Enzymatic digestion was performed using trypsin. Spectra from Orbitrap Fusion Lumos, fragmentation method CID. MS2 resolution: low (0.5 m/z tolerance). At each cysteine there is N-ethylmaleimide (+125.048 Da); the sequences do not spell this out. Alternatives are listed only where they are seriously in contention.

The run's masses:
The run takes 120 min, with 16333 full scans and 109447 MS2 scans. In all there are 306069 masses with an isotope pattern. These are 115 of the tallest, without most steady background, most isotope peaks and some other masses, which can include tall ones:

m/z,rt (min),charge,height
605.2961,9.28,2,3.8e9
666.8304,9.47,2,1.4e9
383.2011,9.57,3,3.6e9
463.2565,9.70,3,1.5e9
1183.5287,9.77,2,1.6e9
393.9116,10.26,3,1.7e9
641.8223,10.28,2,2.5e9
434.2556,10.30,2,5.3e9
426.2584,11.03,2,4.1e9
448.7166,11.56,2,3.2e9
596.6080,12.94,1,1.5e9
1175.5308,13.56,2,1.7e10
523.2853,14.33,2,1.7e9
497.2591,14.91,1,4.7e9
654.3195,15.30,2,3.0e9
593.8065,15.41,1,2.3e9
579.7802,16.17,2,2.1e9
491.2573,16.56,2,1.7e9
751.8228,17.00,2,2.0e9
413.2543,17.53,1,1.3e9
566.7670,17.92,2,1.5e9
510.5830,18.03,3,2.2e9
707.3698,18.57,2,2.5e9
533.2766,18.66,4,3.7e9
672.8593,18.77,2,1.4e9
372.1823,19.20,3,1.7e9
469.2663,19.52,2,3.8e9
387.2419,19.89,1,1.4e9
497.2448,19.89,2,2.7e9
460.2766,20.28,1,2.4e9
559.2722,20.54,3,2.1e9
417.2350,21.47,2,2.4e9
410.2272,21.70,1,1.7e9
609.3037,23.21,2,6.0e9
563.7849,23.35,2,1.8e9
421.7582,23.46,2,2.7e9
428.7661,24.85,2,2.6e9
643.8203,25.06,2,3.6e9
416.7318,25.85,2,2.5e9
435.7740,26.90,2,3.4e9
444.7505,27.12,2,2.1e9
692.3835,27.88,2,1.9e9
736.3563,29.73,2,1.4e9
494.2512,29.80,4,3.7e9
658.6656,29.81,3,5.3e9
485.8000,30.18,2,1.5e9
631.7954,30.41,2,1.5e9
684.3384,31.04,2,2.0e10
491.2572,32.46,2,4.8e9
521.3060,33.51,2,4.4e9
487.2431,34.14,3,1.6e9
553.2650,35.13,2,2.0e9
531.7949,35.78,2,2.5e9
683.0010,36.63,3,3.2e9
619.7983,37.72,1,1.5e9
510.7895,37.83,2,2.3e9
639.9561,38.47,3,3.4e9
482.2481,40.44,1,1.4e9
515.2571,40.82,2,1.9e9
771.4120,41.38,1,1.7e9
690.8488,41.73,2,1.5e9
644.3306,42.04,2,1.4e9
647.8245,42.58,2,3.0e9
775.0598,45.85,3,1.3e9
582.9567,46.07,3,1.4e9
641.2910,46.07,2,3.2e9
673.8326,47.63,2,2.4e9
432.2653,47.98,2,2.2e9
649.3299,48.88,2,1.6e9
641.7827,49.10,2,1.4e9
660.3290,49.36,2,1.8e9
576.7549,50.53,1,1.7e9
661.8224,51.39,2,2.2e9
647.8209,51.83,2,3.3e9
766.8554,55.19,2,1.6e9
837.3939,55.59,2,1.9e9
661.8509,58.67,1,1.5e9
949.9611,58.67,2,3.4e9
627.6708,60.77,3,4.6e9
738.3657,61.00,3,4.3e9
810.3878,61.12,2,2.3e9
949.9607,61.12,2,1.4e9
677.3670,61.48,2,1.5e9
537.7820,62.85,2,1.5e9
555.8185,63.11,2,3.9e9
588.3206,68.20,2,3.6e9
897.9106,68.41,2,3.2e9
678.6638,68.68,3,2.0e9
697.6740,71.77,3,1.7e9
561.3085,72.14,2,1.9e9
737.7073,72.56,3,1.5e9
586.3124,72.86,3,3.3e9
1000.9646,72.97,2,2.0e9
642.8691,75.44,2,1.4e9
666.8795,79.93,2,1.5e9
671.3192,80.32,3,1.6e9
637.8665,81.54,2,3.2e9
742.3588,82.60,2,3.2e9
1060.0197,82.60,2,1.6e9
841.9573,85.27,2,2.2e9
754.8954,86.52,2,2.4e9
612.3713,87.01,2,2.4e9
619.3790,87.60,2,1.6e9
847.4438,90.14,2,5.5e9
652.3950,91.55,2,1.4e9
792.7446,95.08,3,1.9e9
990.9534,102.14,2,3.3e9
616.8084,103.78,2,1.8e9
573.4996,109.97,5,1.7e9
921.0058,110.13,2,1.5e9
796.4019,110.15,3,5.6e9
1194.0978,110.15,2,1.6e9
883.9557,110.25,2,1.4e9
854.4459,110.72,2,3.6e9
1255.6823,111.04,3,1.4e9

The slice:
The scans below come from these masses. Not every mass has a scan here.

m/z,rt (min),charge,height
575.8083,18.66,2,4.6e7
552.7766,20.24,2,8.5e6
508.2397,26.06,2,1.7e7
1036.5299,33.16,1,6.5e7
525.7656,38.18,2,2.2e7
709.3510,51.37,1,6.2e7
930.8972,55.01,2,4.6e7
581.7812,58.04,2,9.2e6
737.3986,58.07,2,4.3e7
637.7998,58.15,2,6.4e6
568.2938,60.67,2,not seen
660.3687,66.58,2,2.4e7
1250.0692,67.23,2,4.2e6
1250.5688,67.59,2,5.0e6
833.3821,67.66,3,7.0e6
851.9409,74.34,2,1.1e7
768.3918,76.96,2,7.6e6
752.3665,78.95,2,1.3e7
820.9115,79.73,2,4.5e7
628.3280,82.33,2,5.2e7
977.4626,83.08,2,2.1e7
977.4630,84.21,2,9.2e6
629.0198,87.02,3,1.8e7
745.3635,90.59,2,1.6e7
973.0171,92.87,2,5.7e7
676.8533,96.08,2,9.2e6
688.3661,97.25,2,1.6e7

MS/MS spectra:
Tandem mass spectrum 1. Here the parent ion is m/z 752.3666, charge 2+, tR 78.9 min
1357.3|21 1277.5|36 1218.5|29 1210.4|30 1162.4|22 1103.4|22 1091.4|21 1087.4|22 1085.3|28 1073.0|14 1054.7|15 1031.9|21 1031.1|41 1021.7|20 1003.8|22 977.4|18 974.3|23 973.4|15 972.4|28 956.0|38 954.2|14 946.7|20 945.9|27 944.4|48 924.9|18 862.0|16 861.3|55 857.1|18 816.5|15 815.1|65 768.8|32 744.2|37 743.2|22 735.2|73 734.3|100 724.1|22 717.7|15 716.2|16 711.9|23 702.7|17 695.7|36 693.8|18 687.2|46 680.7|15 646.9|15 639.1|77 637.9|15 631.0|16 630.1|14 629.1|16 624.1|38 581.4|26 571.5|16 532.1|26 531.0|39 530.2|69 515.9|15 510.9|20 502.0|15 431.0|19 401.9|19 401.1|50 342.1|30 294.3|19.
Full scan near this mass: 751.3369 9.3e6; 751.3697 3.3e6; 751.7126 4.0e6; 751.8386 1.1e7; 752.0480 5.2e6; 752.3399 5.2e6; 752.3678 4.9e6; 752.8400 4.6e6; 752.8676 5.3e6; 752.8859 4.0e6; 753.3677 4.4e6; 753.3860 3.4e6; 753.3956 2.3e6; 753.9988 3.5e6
ID: LLDMSEAGGQAHFK (confidence 0.99)
Fragment annotation:
294.3,y2
342.1,b3
431.0,y3
502.0,y4
639.1,y12++
687.2,y6
695.7,y13++
743.2,precursor-H2O++
744.2,y7
815.1,y8
944.4,y9
1031.1,y10
1162.4,y11
1210.4,b12
1277.5,y12
1357.3,b13

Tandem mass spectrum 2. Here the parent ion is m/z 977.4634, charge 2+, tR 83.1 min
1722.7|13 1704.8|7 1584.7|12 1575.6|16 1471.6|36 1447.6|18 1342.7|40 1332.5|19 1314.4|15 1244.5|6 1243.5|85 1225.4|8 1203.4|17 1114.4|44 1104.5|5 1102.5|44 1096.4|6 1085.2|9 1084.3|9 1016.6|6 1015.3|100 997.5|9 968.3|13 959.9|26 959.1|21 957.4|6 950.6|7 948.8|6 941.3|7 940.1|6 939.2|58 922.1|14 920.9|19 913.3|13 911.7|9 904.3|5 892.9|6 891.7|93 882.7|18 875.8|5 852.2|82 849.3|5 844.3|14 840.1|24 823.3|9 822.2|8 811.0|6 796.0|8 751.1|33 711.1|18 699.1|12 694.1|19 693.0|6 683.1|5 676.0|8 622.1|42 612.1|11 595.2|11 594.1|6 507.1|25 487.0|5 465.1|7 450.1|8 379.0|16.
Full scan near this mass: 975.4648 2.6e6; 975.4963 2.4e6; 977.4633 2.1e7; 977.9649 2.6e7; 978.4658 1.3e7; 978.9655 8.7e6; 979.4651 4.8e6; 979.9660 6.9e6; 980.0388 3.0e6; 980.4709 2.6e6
ID: GNPTLEVEVYTEDGAFGR (confidence 0.99)
Fragment annotation:
379.0,y3
450.1,y4
465.1,b5-H2O
507.1,y5
594.1,b6-H2O
595.2,b6-NH3
612.1,b6
622.1,y6
683.1,a7
694.1,b7-NH3
711.1,b7
751.1,y7
822.2,b8-H2O
823.3,b8-NH3
840.1,b8
852.2,y8
891.7,y16++
939.2,b9
940.1,b9 isotope
948.8,y17++
968.3,precursor-H2O++
1015.3,y9
1084.3,b10-H2O
1096.4,y10-H2O
1102.5,b10
1114.4,y10
1203.4,b11
1225.4,y11-H2O
1243.5,y11
1244.5,y11 isotope
1314.4,b12-H2O
1332.5,b12
1342.7,y12
1447.6,b13
1471.6,y13
1575.6,b15
1584.7,y14
1722.7,b16

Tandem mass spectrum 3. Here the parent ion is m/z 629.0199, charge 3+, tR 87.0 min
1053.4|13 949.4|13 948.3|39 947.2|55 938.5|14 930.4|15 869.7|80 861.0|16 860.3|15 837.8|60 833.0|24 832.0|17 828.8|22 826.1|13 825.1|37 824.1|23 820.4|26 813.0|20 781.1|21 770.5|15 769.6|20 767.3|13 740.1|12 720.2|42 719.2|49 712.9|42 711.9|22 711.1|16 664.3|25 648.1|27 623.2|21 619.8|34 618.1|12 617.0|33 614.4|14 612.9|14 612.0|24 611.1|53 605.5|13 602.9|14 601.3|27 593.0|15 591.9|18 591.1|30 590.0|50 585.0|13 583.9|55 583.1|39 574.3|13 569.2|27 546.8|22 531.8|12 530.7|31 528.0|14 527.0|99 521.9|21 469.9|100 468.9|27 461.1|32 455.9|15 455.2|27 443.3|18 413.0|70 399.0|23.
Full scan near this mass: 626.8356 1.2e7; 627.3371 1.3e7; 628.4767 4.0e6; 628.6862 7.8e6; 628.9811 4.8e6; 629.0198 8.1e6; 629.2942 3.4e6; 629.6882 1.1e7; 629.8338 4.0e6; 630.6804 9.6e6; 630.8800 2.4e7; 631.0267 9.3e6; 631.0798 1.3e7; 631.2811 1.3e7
ID: IREIAQILDLEENTVK picked at isotope +1 (confidence 0.90) / IREIAQ(+0.98)ILDLEENTVK (confidence 0.05)
Fragment annotation, taking the likeliest candidate:
399.0,b3
461.1,y4
527.0,b9++
530.7,y9++
583.1,b5 or b10++
590.0,y5
711.1,b6
719.2,y6
869.7,b15++
947.2,y8
948.3,y8 isotope

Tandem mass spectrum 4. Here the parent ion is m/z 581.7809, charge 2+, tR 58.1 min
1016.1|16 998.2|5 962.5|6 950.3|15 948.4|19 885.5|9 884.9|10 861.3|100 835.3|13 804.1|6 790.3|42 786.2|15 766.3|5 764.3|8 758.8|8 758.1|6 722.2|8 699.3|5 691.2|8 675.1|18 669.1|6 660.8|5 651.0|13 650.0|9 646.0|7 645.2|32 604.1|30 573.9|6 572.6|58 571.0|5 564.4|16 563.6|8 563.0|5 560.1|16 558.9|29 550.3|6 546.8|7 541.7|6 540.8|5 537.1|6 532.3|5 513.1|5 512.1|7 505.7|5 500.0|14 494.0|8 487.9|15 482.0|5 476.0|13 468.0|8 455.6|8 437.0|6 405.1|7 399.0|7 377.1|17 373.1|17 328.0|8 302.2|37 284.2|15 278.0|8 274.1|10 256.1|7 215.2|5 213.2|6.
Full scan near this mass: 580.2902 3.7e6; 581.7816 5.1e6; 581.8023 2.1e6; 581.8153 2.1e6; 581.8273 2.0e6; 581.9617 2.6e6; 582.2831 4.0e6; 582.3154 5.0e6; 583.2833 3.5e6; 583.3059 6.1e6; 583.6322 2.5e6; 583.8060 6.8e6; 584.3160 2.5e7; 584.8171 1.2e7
ID: DWADAGAVVMK (confidence 0.99)
Fragment annotation:
274.1,a2 or y5++
278.0,y2
302.2,b2 or y6++
373.1,b3
377.1,y3
476.0,y4
487.9,b4
558.9,b5
572.6,precursor-H2O++
604.1,y6
669.1,b7-H2O
675.1,y7
758.1,a8
786.2,b8
790.3,y8
861.3,y9
998.2,b10-H2O
1016.1,b10

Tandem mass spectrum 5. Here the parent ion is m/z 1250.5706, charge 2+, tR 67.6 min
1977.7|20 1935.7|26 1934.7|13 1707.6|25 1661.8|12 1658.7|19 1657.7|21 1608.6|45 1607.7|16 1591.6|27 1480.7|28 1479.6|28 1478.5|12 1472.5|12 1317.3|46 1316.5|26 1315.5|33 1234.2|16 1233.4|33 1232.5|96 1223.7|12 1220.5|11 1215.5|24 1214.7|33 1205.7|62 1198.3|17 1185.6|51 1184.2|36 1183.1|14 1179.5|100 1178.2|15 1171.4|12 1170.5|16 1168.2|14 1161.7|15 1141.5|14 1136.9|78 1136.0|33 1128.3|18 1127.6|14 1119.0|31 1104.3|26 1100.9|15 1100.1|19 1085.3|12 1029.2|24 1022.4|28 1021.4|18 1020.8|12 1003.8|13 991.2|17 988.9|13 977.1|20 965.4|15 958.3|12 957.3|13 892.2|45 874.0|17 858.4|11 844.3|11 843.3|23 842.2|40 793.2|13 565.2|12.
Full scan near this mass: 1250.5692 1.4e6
ID: NIHEACVQYGTEADGYVNYVK picked at isotope +2 (confidence 0.45) / NIHEACVQ(+0.98)YGTEADGYVNYVK picked at isotope +1 (confidence 0.25) / NIHEACVQYGTEADGYVN(+0.98)YVK picked at isotope +1 (confidence 0.20)
Fragment annotation, taking the likeliest candidate:
565.2,b5
793.2,b6
842.2,y7
843.3,y7 isotope
892.2,b7
957.3,y8
1136.0,y19++
1315.5,y12
1316.5,y12 isotope
1478.5,y13

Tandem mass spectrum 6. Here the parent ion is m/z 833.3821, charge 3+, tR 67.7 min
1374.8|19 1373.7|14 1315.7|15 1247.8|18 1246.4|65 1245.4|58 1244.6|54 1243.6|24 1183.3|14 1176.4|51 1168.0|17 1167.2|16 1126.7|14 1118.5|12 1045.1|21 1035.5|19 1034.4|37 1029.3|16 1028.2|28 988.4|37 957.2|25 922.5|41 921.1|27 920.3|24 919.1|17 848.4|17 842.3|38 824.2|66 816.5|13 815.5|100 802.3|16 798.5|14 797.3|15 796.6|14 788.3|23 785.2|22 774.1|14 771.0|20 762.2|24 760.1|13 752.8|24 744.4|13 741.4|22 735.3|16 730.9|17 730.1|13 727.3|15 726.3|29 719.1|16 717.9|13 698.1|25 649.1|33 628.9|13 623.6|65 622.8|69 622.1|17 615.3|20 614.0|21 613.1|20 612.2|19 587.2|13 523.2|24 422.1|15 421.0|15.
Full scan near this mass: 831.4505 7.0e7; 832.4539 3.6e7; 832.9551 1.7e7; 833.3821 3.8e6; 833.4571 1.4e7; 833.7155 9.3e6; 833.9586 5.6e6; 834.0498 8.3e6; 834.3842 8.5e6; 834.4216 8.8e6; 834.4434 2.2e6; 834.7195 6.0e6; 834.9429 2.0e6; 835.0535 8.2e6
ID: NIHEACVQYGTEADGYVNYVK (confidence 0.99)
Fragment annotation:
523.2,y4
622.1,y5
785.2,y6
824.2,y7-H2O
842.3,y7
848.4,b15-H2O++
957.2,y8
988.4,b17++
1028.2,y9
1029.3,y9 isotope
1176.4,b20++
1183.3,b9

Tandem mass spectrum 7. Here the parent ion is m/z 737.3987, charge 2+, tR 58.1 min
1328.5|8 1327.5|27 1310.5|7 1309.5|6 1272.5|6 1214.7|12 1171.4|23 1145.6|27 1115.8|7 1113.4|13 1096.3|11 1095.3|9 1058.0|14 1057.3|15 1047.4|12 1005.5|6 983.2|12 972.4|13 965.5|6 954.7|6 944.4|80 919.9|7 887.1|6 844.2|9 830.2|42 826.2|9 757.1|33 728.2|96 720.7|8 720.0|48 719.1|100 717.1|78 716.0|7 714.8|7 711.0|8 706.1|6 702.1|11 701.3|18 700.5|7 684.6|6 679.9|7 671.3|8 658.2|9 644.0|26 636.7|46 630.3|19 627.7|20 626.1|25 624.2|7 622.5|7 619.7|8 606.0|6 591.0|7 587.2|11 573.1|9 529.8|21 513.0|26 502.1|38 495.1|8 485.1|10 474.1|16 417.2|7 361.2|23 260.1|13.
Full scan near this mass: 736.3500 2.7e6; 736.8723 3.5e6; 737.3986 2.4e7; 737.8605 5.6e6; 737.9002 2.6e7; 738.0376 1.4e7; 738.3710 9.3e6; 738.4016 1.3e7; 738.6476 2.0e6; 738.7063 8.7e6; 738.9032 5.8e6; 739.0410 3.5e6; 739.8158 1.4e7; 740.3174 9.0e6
ID: SNTNINNELLTLK (confidence 0.99)
Fragment annotation:
260.1,y2
361.2,y3
417.2,b4
474.1,y4
502.1,a5
513.0,b5-NH3
529.8,b5 or y9++
587.2,y5
626.1,b6-H2O
627.7,y11-H2O++
636.7,y11++
644.0,b6
728.2,precursor-H2O++
830.2,y7
887.1,b8
944.4,y8
983.2,b9-NH3
1057.3,y9
1095.3,b10-H2O
1096.3,b10-NH3
1113.4,b10
1171.4,y10
1272.5,y11
1309.5,b12-H2O
1310.5,b12-NH3
1327.5,b12
1328.5,b12 isotope

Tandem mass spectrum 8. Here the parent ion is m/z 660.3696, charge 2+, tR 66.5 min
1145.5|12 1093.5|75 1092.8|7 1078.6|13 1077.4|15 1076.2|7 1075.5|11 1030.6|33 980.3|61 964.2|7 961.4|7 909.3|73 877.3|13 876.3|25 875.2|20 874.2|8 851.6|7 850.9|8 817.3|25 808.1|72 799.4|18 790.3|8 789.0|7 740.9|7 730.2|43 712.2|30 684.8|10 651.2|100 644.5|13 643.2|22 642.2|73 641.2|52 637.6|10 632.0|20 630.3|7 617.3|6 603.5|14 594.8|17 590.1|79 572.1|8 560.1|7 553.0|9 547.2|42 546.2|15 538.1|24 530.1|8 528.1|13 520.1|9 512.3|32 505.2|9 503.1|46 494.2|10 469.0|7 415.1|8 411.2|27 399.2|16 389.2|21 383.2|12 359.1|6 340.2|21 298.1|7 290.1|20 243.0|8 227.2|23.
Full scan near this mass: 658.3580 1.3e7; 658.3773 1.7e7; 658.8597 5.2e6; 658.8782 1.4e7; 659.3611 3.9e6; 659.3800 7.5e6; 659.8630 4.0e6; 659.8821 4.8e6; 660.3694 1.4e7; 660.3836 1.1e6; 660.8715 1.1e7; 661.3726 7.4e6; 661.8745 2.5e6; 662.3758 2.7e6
ID: IIIATFASNVDR (confidence 0.99)
Fragment annotation:
227.2,b2
290.1,y2
340.2,b3
383.2,a4
389.2,y3
411.2,b4
494.2,b5-H2O
503.1,y4
512.3,b5
547.2,y10++
572.1,y5-H2O
590.1,y5
641.2,b6-H2O
651.2,precursor-H2O++
730.2,b7
790.3,y7-H2O
799.4,b8-H2O
808.1,y7
817.3,b8
909.3,y8
980.3,y9
1030.6,b10
1075.5,y10-H2O
1093.5,y10
1145.5,b11

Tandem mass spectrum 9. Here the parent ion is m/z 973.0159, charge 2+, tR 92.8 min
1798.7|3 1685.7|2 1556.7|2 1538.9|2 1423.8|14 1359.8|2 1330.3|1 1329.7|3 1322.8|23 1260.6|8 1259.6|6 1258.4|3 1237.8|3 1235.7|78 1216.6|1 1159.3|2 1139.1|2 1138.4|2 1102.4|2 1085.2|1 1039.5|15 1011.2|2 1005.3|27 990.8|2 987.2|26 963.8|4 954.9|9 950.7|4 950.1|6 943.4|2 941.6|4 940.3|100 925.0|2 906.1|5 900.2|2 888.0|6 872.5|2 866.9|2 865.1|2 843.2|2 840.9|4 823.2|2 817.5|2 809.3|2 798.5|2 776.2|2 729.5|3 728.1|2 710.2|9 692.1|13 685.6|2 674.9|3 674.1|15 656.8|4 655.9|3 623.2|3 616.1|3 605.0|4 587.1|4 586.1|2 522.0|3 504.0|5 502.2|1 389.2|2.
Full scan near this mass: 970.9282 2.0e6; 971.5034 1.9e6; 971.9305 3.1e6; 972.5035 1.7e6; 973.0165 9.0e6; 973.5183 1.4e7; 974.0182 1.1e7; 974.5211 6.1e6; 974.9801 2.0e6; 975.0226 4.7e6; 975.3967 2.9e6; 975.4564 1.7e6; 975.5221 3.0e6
ID: TYEGATSPVVPNLNLEIK (confidence 0.99)
Fragment annotation:
389.2,y3
504.0,b5-H2O
522.0,b5
605.0,b6-H2O
616.1,y5
623.2,b6
692.1,b7-H2O
710.2,b7
729.5,y6
776.2,y15++
840.9,y16++
940.3,y8
987.2,b10-H2O
1005.3,b10
1039.5,y9
1138.4,y10
1216.6,b12
1235.7,y11
1322.8,y12
1329.7,b13
1423.8,y13
1556.7,b15
1685.7,b16
1798.7,b17

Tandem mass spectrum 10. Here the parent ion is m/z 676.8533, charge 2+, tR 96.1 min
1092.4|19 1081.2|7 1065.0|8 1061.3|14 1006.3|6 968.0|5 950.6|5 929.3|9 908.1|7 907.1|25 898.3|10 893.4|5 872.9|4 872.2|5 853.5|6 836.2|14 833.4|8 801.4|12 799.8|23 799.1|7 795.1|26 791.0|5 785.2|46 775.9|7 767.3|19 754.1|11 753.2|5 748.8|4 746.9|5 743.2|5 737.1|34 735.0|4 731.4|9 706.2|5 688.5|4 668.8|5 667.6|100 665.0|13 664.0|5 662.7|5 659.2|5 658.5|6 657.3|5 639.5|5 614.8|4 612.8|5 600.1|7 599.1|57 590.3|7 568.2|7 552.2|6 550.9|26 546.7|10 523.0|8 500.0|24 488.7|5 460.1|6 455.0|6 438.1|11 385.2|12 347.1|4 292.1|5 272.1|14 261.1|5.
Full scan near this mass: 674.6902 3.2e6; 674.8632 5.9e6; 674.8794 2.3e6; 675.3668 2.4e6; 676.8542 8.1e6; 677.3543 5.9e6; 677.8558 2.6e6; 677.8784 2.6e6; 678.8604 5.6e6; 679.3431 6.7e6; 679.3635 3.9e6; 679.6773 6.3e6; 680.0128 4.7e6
ID: QYYLWVDLPR (confidence 0.99)
Fragment annotation:
272.1,y2
385.2,y3
438.1,b3-NH3
455.0,b3
500.0,y4
550.9,b4-NH3
568.2,b4
599.1,y5
600.1,y5 isotope
667.6,precursor-H2O++
737.1,b5-NH3
754.1,b5
785.2,y6
836.2,b6-NH3
898.3,y7
1061.3,y8

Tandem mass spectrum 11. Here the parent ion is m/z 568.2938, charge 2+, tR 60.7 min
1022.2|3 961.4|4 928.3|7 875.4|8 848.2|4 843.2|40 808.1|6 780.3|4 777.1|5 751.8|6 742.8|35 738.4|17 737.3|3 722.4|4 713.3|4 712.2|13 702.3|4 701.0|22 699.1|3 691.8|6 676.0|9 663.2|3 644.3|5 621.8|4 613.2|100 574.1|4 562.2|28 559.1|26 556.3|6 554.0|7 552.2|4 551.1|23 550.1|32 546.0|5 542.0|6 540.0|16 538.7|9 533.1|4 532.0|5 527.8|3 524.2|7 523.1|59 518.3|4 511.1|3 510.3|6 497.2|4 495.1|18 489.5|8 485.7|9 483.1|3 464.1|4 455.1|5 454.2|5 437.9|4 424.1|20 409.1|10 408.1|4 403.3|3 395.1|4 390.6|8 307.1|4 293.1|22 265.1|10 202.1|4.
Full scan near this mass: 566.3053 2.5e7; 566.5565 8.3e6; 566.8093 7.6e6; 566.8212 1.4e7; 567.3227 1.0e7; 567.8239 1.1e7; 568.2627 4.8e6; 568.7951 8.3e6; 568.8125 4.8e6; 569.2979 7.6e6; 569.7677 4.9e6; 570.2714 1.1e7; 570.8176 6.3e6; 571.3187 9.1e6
ID: YEMVPVELR (confidence 0.65)
Fragment annotation:
265.1,a2
293.1,b2
424.1,b3
495.1,a4
523.1,b4
524.2,b4 isotope
559.1,precursor-H2O++
613.2,y5
712.2,y6
713.3,y6 isotope
843.2,y7
848.2,b7
961.4,b8

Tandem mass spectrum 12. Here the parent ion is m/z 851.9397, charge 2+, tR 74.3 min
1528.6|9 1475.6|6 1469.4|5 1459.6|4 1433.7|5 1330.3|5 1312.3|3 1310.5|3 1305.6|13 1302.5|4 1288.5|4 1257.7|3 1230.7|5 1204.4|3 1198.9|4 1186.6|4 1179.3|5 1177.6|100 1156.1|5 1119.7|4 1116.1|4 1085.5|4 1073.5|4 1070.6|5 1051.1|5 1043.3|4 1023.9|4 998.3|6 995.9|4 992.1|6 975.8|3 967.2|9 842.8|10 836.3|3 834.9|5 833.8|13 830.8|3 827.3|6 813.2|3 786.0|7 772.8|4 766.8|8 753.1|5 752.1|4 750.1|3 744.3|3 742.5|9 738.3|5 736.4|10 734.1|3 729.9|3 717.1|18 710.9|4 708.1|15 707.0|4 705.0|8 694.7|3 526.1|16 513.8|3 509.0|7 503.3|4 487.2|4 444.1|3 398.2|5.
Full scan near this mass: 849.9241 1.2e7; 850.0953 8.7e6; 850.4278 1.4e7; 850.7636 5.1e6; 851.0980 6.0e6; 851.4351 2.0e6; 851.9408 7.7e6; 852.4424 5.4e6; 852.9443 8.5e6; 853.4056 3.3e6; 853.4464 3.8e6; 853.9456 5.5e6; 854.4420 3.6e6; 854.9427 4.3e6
ID: GLVQQPIDFSDGSAIR (confidence 0.99)
Fragment annotation:
398.2,b4
503.3,y5
526.1,b5
705.0,y7
708.1,a7 or y13-H2O++
717.1,y13++
736.4,b7
766.8,y14++
842.8,precursor-H2O++
967.2,y9
998.3,b9
1085.5,b10
1177.6,y11
1288.5,y12-NH3
1305.6,y12
1433.7,y13
1528.6,b15

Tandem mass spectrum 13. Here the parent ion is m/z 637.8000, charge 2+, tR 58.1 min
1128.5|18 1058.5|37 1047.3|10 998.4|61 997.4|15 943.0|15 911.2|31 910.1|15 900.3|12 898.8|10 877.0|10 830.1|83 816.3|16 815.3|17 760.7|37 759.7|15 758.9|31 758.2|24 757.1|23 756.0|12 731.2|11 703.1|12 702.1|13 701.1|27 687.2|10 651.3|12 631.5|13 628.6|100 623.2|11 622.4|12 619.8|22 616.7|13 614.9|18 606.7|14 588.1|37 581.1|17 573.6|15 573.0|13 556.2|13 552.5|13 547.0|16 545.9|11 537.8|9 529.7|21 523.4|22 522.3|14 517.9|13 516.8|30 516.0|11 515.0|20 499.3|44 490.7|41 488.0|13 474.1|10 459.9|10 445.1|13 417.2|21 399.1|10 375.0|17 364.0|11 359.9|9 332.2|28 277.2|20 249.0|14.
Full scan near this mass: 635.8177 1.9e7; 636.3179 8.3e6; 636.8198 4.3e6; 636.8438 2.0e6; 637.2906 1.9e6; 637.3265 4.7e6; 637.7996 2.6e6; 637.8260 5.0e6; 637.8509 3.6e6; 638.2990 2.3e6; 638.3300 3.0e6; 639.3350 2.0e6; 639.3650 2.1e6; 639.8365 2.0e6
ID: TDDIELNVCK (confidence 0.99)
Fragment annotation:
375.0,y2
445.1,b4
474.1,y3
529.7,y8++
588.1,y4
628.6,precursor-H2O++
687.2,b6
701.1,y5
702.1,y5 isotope
830.1,y6
900.3,b8
1058.5,y8
1128.5,b9

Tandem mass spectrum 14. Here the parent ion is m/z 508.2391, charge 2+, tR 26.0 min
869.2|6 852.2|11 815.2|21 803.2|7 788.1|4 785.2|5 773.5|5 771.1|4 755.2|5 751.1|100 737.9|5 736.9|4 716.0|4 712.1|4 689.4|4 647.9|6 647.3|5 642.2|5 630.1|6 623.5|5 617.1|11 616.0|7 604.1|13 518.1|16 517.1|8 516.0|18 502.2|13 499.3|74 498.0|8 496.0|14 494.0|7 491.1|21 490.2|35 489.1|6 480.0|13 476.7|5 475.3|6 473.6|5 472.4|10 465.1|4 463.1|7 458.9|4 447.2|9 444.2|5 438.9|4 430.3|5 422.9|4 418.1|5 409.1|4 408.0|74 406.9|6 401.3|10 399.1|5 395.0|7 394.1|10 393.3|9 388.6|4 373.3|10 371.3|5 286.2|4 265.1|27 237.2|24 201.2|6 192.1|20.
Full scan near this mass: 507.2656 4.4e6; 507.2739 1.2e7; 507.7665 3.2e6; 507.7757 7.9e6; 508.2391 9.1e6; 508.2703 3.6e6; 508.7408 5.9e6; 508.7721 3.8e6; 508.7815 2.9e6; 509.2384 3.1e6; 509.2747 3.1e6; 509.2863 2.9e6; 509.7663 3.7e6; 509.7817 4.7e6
ID: YTFDDINK (confidence 0.99)
Fragment annotation:
265.1,b2
394.1,b3-H2O
489.1,y4
499.3,precursor-H2O++
604.1,y5
642.2,b5
751.1,y6
755.2,b6
852.2,y7
869.2,b7

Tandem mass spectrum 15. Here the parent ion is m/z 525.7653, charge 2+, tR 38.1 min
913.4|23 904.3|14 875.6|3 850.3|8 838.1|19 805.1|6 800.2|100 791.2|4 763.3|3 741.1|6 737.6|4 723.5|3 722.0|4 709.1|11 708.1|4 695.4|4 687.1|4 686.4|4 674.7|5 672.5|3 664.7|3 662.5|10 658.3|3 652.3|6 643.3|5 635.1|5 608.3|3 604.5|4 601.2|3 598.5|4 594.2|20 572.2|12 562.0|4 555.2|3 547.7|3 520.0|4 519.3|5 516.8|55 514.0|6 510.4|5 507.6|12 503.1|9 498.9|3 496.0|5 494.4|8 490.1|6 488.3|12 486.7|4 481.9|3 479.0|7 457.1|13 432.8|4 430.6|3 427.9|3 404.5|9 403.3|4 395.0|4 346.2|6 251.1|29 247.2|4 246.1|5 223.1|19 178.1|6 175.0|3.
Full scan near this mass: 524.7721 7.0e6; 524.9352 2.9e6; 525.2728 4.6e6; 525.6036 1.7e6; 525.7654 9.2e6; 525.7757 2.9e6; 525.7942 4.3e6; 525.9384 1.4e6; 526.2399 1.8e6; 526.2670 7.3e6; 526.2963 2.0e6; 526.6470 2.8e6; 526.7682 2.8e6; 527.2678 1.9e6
ID: HILDDFYK (confidence 0.99)
Fragment annotation:
223.1,a2
251.1,b2
346.2,b3-H2O
457.1,y3
516.8,precursor-H2O++
572.2,y4
594.2,b5
687.1,y5
800.2,y6
904.3,b7
913.4,y7

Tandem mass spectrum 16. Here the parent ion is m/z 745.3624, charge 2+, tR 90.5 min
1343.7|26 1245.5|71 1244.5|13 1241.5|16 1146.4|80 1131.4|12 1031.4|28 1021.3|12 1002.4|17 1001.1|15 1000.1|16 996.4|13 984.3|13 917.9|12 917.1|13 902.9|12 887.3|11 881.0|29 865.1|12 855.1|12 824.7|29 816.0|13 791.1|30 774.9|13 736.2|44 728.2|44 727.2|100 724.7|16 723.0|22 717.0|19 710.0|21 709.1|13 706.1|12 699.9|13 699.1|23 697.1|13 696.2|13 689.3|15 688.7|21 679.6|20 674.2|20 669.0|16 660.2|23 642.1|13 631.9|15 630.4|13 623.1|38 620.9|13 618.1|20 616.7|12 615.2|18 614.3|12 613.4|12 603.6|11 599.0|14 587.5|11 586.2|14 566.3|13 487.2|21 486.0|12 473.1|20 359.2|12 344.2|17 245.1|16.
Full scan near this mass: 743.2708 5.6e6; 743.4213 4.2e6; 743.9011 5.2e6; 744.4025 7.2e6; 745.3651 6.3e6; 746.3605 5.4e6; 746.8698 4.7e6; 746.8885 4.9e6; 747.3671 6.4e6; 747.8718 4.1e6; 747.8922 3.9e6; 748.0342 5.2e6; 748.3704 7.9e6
ID: MLVDNCAMQLVK (confidence 0.99)
Fragment annotation:
245.1,b2
344.2,b3
359.2,y3
487.2,y4
618.1,y5
623.1,y10++
689.3,y6
736.2,precursor-H2O++
1031.4,y8
1131.4,b9
1146.4,y9
1244.5,b10
1245.5,y10

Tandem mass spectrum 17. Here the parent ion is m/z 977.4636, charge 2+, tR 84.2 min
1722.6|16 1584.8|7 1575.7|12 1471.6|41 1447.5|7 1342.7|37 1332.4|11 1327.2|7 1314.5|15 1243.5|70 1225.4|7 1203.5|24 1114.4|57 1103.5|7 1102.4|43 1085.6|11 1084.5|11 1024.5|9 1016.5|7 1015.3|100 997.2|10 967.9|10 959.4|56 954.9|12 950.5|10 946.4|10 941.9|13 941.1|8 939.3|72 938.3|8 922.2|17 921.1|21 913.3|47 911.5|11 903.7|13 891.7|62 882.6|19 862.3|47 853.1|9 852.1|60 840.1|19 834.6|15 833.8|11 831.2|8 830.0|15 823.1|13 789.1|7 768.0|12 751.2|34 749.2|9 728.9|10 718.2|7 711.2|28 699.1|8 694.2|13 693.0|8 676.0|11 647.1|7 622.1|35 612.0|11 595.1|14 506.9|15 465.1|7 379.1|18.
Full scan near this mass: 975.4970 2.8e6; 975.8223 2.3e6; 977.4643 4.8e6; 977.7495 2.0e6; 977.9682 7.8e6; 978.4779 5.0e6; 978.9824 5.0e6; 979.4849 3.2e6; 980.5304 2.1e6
The same precursor as scan 2. The peaks in common include that scan's y8, y9, y10, y11, y12, y13, y14 and y16++.
ID: GNPTLEVEVYTEDGAFGR (confidence 0.99)
Fragment annotation:
379.1,y3
465.1,b5-H2O
506.9,y5
595.1,b6-NH3
612.0,b6
622.1,y6
693.0,b7-H2O
694.2,b7-NH3
711.2,b7
751.2,y7
823.1,b8-NH3
840.1,b8
852.1,y8
853.1,y8 isotope
891.7,y16++
939.3,b9
997.2,y9-H2O
1015.3,y9
1084.5,b10-H2O
1102.4,b10
1103.5,b10 isotope
1114.4,y10
1203.5,b11
1225.4,y11-H2O
1243.5,y11
1314.5,b12-H2O
1332.4,b12
1342.7,y12
1447.5,b13
1471.6,y13
1575.7,b15
1584.8,y14
1722.6,b16

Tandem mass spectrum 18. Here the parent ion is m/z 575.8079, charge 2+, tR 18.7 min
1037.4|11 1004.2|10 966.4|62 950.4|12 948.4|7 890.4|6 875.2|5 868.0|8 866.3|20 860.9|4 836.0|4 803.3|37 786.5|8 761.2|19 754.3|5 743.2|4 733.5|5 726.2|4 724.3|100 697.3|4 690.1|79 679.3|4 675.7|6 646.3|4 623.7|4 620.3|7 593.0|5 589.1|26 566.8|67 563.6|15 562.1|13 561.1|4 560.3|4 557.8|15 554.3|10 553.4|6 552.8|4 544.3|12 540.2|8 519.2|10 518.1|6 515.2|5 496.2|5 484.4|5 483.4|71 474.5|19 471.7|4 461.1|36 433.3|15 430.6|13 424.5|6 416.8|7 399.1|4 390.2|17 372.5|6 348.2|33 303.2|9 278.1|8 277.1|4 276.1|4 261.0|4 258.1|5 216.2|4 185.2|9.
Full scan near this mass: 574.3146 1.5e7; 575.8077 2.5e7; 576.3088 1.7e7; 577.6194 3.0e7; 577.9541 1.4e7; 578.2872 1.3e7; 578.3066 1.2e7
ID: IAYLTQANEK (confidence 0.99)
Fragment annotation:
185.2,b2
258.1,y2-H2O
276.1,y2
348.2,b3
390.2,y3
433.3,a4
461.1,y4 or b4
474.5,y8-H2O++
483.4,y8++
519.2,y9++
544.3,b5-H2O
562.1,b5
566.8,precursor-H2O++
589.1,y5
690.1,y6
743.2,b7-H2O
761.2,b7
803.3,y7
875.2,b8
948.4,y8-H2O
966.4,y8
1004.2,b9
1037.4,y9

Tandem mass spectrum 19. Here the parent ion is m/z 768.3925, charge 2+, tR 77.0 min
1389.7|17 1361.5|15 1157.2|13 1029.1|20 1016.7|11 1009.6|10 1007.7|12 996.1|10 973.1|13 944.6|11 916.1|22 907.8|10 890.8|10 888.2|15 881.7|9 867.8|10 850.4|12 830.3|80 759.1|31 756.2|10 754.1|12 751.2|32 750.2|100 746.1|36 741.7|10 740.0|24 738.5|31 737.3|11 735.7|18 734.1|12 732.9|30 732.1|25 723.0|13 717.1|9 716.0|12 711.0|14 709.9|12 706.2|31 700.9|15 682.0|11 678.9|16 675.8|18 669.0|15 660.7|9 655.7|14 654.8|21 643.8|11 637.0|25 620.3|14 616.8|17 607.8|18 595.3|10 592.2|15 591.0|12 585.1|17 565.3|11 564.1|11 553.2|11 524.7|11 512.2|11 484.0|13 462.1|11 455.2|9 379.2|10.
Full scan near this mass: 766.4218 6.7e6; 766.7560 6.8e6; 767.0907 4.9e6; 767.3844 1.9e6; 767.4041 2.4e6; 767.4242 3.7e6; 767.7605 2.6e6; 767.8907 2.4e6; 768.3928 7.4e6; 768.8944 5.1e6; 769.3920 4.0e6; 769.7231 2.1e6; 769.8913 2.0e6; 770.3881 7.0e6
ID: CTGYRPILQGFR (confidence 0.98)
Fragment annotation:
379.2,y3
620.3,y5
706.2,b5
759.1,precursor-H2O++
830.3,y7
916.1,b7
1029.1,b8
1157.2,b9
1361.5,b11

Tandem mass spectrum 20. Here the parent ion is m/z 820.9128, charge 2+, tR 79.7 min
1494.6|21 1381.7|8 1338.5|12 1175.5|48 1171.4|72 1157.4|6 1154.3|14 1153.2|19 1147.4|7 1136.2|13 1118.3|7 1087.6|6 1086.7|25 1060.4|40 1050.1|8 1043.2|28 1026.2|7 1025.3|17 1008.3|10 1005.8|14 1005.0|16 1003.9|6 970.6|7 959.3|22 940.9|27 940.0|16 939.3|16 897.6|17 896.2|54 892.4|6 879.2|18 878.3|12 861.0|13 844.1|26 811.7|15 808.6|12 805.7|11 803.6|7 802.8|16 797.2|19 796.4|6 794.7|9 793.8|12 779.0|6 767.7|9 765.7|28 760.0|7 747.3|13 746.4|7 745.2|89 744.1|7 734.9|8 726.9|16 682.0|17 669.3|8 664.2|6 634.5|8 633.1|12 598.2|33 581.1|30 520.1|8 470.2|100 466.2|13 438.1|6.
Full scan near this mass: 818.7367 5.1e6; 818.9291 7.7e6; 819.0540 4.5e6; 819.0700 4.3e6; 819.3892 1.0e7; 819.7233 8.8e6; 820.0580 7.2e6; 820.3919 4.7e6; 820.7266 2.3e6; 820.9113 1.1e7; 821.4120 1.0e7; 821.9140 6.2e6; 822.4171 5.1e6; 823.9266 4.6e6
ID: TSNYDTDVFQPILK (confidence 0.99)
Fragment annotation:
438.1,a4
466.2,b4
470.2,y4
581.1,b5
598.2,y5
664.2,b6-H2O
682.0,b6
726.9,y12++
745.2,y6
779.0,b7-H2O
797.2,b7
811.7,precursor-H2O++
844.1,y7
878.3,b8-H2O
879.2,b8-NH3
896.2,b8
959.3,y8
1025.3,b9-H2O
1043.2,b9
1060.4,y9
1153.2,b10-H2O
1154.3,b10-H2O isotope
1157.4,y10-H2O
1171.4,b10
1175.5,y10
1338.5,y11
1494.6,b13

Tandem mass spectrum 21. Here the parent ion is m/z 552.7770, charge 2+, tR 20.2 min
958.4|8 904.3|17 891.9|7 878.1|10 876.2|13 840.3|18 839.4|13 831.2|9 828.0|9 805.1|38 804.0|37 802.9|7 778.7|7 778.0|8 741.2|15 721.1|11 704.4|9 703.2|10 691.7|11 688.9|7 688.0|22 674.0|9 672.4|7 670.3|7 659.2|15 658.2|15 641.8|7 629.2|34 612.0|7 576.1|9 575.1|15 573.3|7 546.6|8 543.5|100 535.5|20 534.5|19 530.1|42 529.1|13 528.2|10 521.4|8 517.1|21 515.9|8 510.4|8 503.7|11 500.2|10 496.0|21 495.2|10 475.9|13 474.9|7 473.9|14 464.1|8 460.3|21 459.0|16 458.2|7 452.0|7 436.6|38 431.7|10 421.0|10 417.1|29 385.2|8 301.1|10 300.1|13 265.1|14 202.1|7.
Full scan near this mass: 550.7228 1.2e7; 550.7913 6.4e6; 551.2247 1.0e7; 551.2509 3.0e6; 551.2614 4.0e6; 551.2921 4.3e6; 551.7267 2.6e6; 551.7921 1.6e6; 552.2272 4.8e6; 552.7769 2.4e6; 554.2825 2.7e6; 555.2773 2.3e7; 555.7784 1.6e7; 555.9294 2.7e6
ID: AIDNEMKQR (confidence 0.65)
Fragment annotation:
300.1,b3
543.5,precursor-H2O++
805.1,y6

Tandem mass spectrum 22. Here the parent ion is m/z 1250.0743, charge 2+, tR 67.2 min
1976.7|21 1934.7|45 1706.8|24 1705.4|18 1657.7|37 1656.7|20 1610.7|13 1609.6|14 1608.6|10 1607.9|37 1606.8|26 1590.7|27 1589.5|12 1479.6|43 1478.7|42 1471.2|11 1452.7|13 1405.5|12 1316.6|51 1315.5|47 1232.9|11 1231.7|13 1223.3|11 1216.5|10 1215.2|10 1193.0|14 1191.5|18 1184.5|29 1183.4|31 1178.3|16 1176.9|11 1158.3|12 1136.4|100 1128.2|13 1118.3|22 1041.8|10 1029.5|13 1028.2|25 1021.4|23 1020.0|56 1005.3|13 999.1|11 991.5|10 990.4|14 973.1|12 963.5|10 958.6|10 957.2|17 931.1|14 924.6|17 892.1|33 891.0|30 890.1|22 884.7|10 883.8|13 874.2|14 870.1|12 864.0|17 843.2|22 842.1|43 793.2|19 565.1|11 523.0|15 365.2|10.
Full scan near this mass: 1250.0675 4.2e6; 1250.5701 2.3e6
ID: NIHEACVQYGTEADGYVN(+0.98)YVK (confidence 0.60) / NIHEACVQ(+0.98)YGTEADGYVNYVK (confidence 0.25)
Fragment annotation, taking the likeliest candidate:
365.2,b3
565.1,b5
793.2,b6
874.2,b7-H2O
892.1,b7
958.6,y8
1029.5,y9
1136.4,y19++
1158.3,y10
1176.9,b20++
1183.4,b9
1184.5,b9 isotope
1193.0,y20++
1223.3,b10-NH3
1316.6,y12
1479.6,y13
1589.5,y14-H2O
1590.7,y14-NH3
1607.9,y14
1656.7,b14
1706.8,y15
1934.7,y16

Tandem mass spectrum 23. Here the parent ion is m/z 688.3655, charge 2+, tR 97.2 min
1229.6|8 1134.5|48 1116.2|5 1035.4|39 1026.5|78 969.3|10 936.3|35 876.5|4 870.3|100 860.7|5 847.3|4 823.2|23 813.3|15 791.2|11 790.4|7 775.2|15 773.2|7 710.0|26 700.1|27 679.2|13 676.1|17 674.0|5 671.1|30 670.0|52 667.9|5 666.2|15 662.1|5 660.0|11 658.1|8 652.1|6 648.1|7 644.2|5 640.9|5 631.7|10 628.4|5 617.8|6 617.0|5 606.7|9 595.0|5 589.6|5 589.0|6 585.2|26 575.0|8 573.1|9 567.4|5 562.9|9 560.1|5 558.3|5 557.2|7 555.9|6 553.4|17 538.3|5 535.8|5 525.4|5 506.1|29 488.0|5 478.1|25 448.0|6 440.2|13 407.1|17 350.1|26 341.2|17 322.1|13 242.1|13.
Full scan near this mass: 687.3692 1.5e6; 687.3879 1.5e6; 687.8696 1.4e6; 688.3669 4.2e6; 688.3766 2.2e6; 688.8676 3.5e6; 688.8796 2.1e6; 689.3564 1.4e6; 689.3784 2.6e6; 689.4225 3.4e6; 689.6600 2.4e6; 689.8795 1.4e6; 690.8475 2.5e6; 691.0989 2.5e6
ID: YWGVGIDPDIIK (confidence 0.99)
Fragment annotation:
242.1,y2-H2O
322.1,a2
350.1,b2
407.1,b3 or y7++
478.1,a4
488.0,b4-H2O
506.1,b4
585.2,y5
606.7,y11++
658.1,b6-H2O
676.1,b6
679.2,precursor-H2O++
700.1,y6
773.2,b7-H2O
791.2,b7
813.3,y7
870.3,y8
969.3,y9
1026.5,y10
1116.2,b10
1229.6,b11

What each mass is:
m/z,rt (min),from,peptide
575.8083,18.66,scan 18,IAYLTQANEK
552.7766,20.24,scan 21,AIDNEMKQR (uncertain)
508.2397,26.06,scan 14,YTFDDINK
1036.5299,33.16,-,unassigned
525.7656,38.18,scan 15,HILDDFYK
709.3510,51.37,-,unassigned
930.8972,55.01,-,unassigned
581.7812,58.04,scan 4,DWADAGAVVMK
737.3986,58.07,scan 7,SNTNINNELLTLK
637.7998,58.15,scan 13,TDDIELNVCK
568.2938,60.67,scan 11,YEMVPVELR (uncertain)
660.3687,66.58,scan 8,IIIATFASNVDR
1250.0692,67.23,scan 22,NIHEACVQYGTEADGYVN(+0.98)YVK (uncertain)
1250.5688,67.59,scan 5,NIHEACVQYGTEADGYVNYVK picked at isotope +2 (uncertain)
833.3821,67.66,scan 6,NIHEACVQYGTEADGYVNYVK
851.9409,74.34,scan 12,GLVQQPIDFSDGSAIR
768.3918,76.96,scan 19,CTGYRPILQGFR
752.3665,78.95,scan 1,LLDMSEAGGQAHFK
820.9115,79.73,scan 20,TSNYDTDVFQPILK
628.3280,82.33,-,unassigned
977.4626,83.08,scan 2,GNPTLEVEVYTEDGAFGR
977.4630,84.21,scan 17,GNPTLEVEVYTEDGAFGR
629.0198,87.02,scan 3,IREIAQILDLEENTVK picked at isotope +1
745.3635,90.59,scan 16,MLVDNCAMQLVK
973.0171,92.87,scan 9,TYEGATSPVVPNLNLEIK
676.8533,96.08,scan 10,QYYLWVDLPR
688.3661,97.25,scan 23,YWGVGIDPDIIK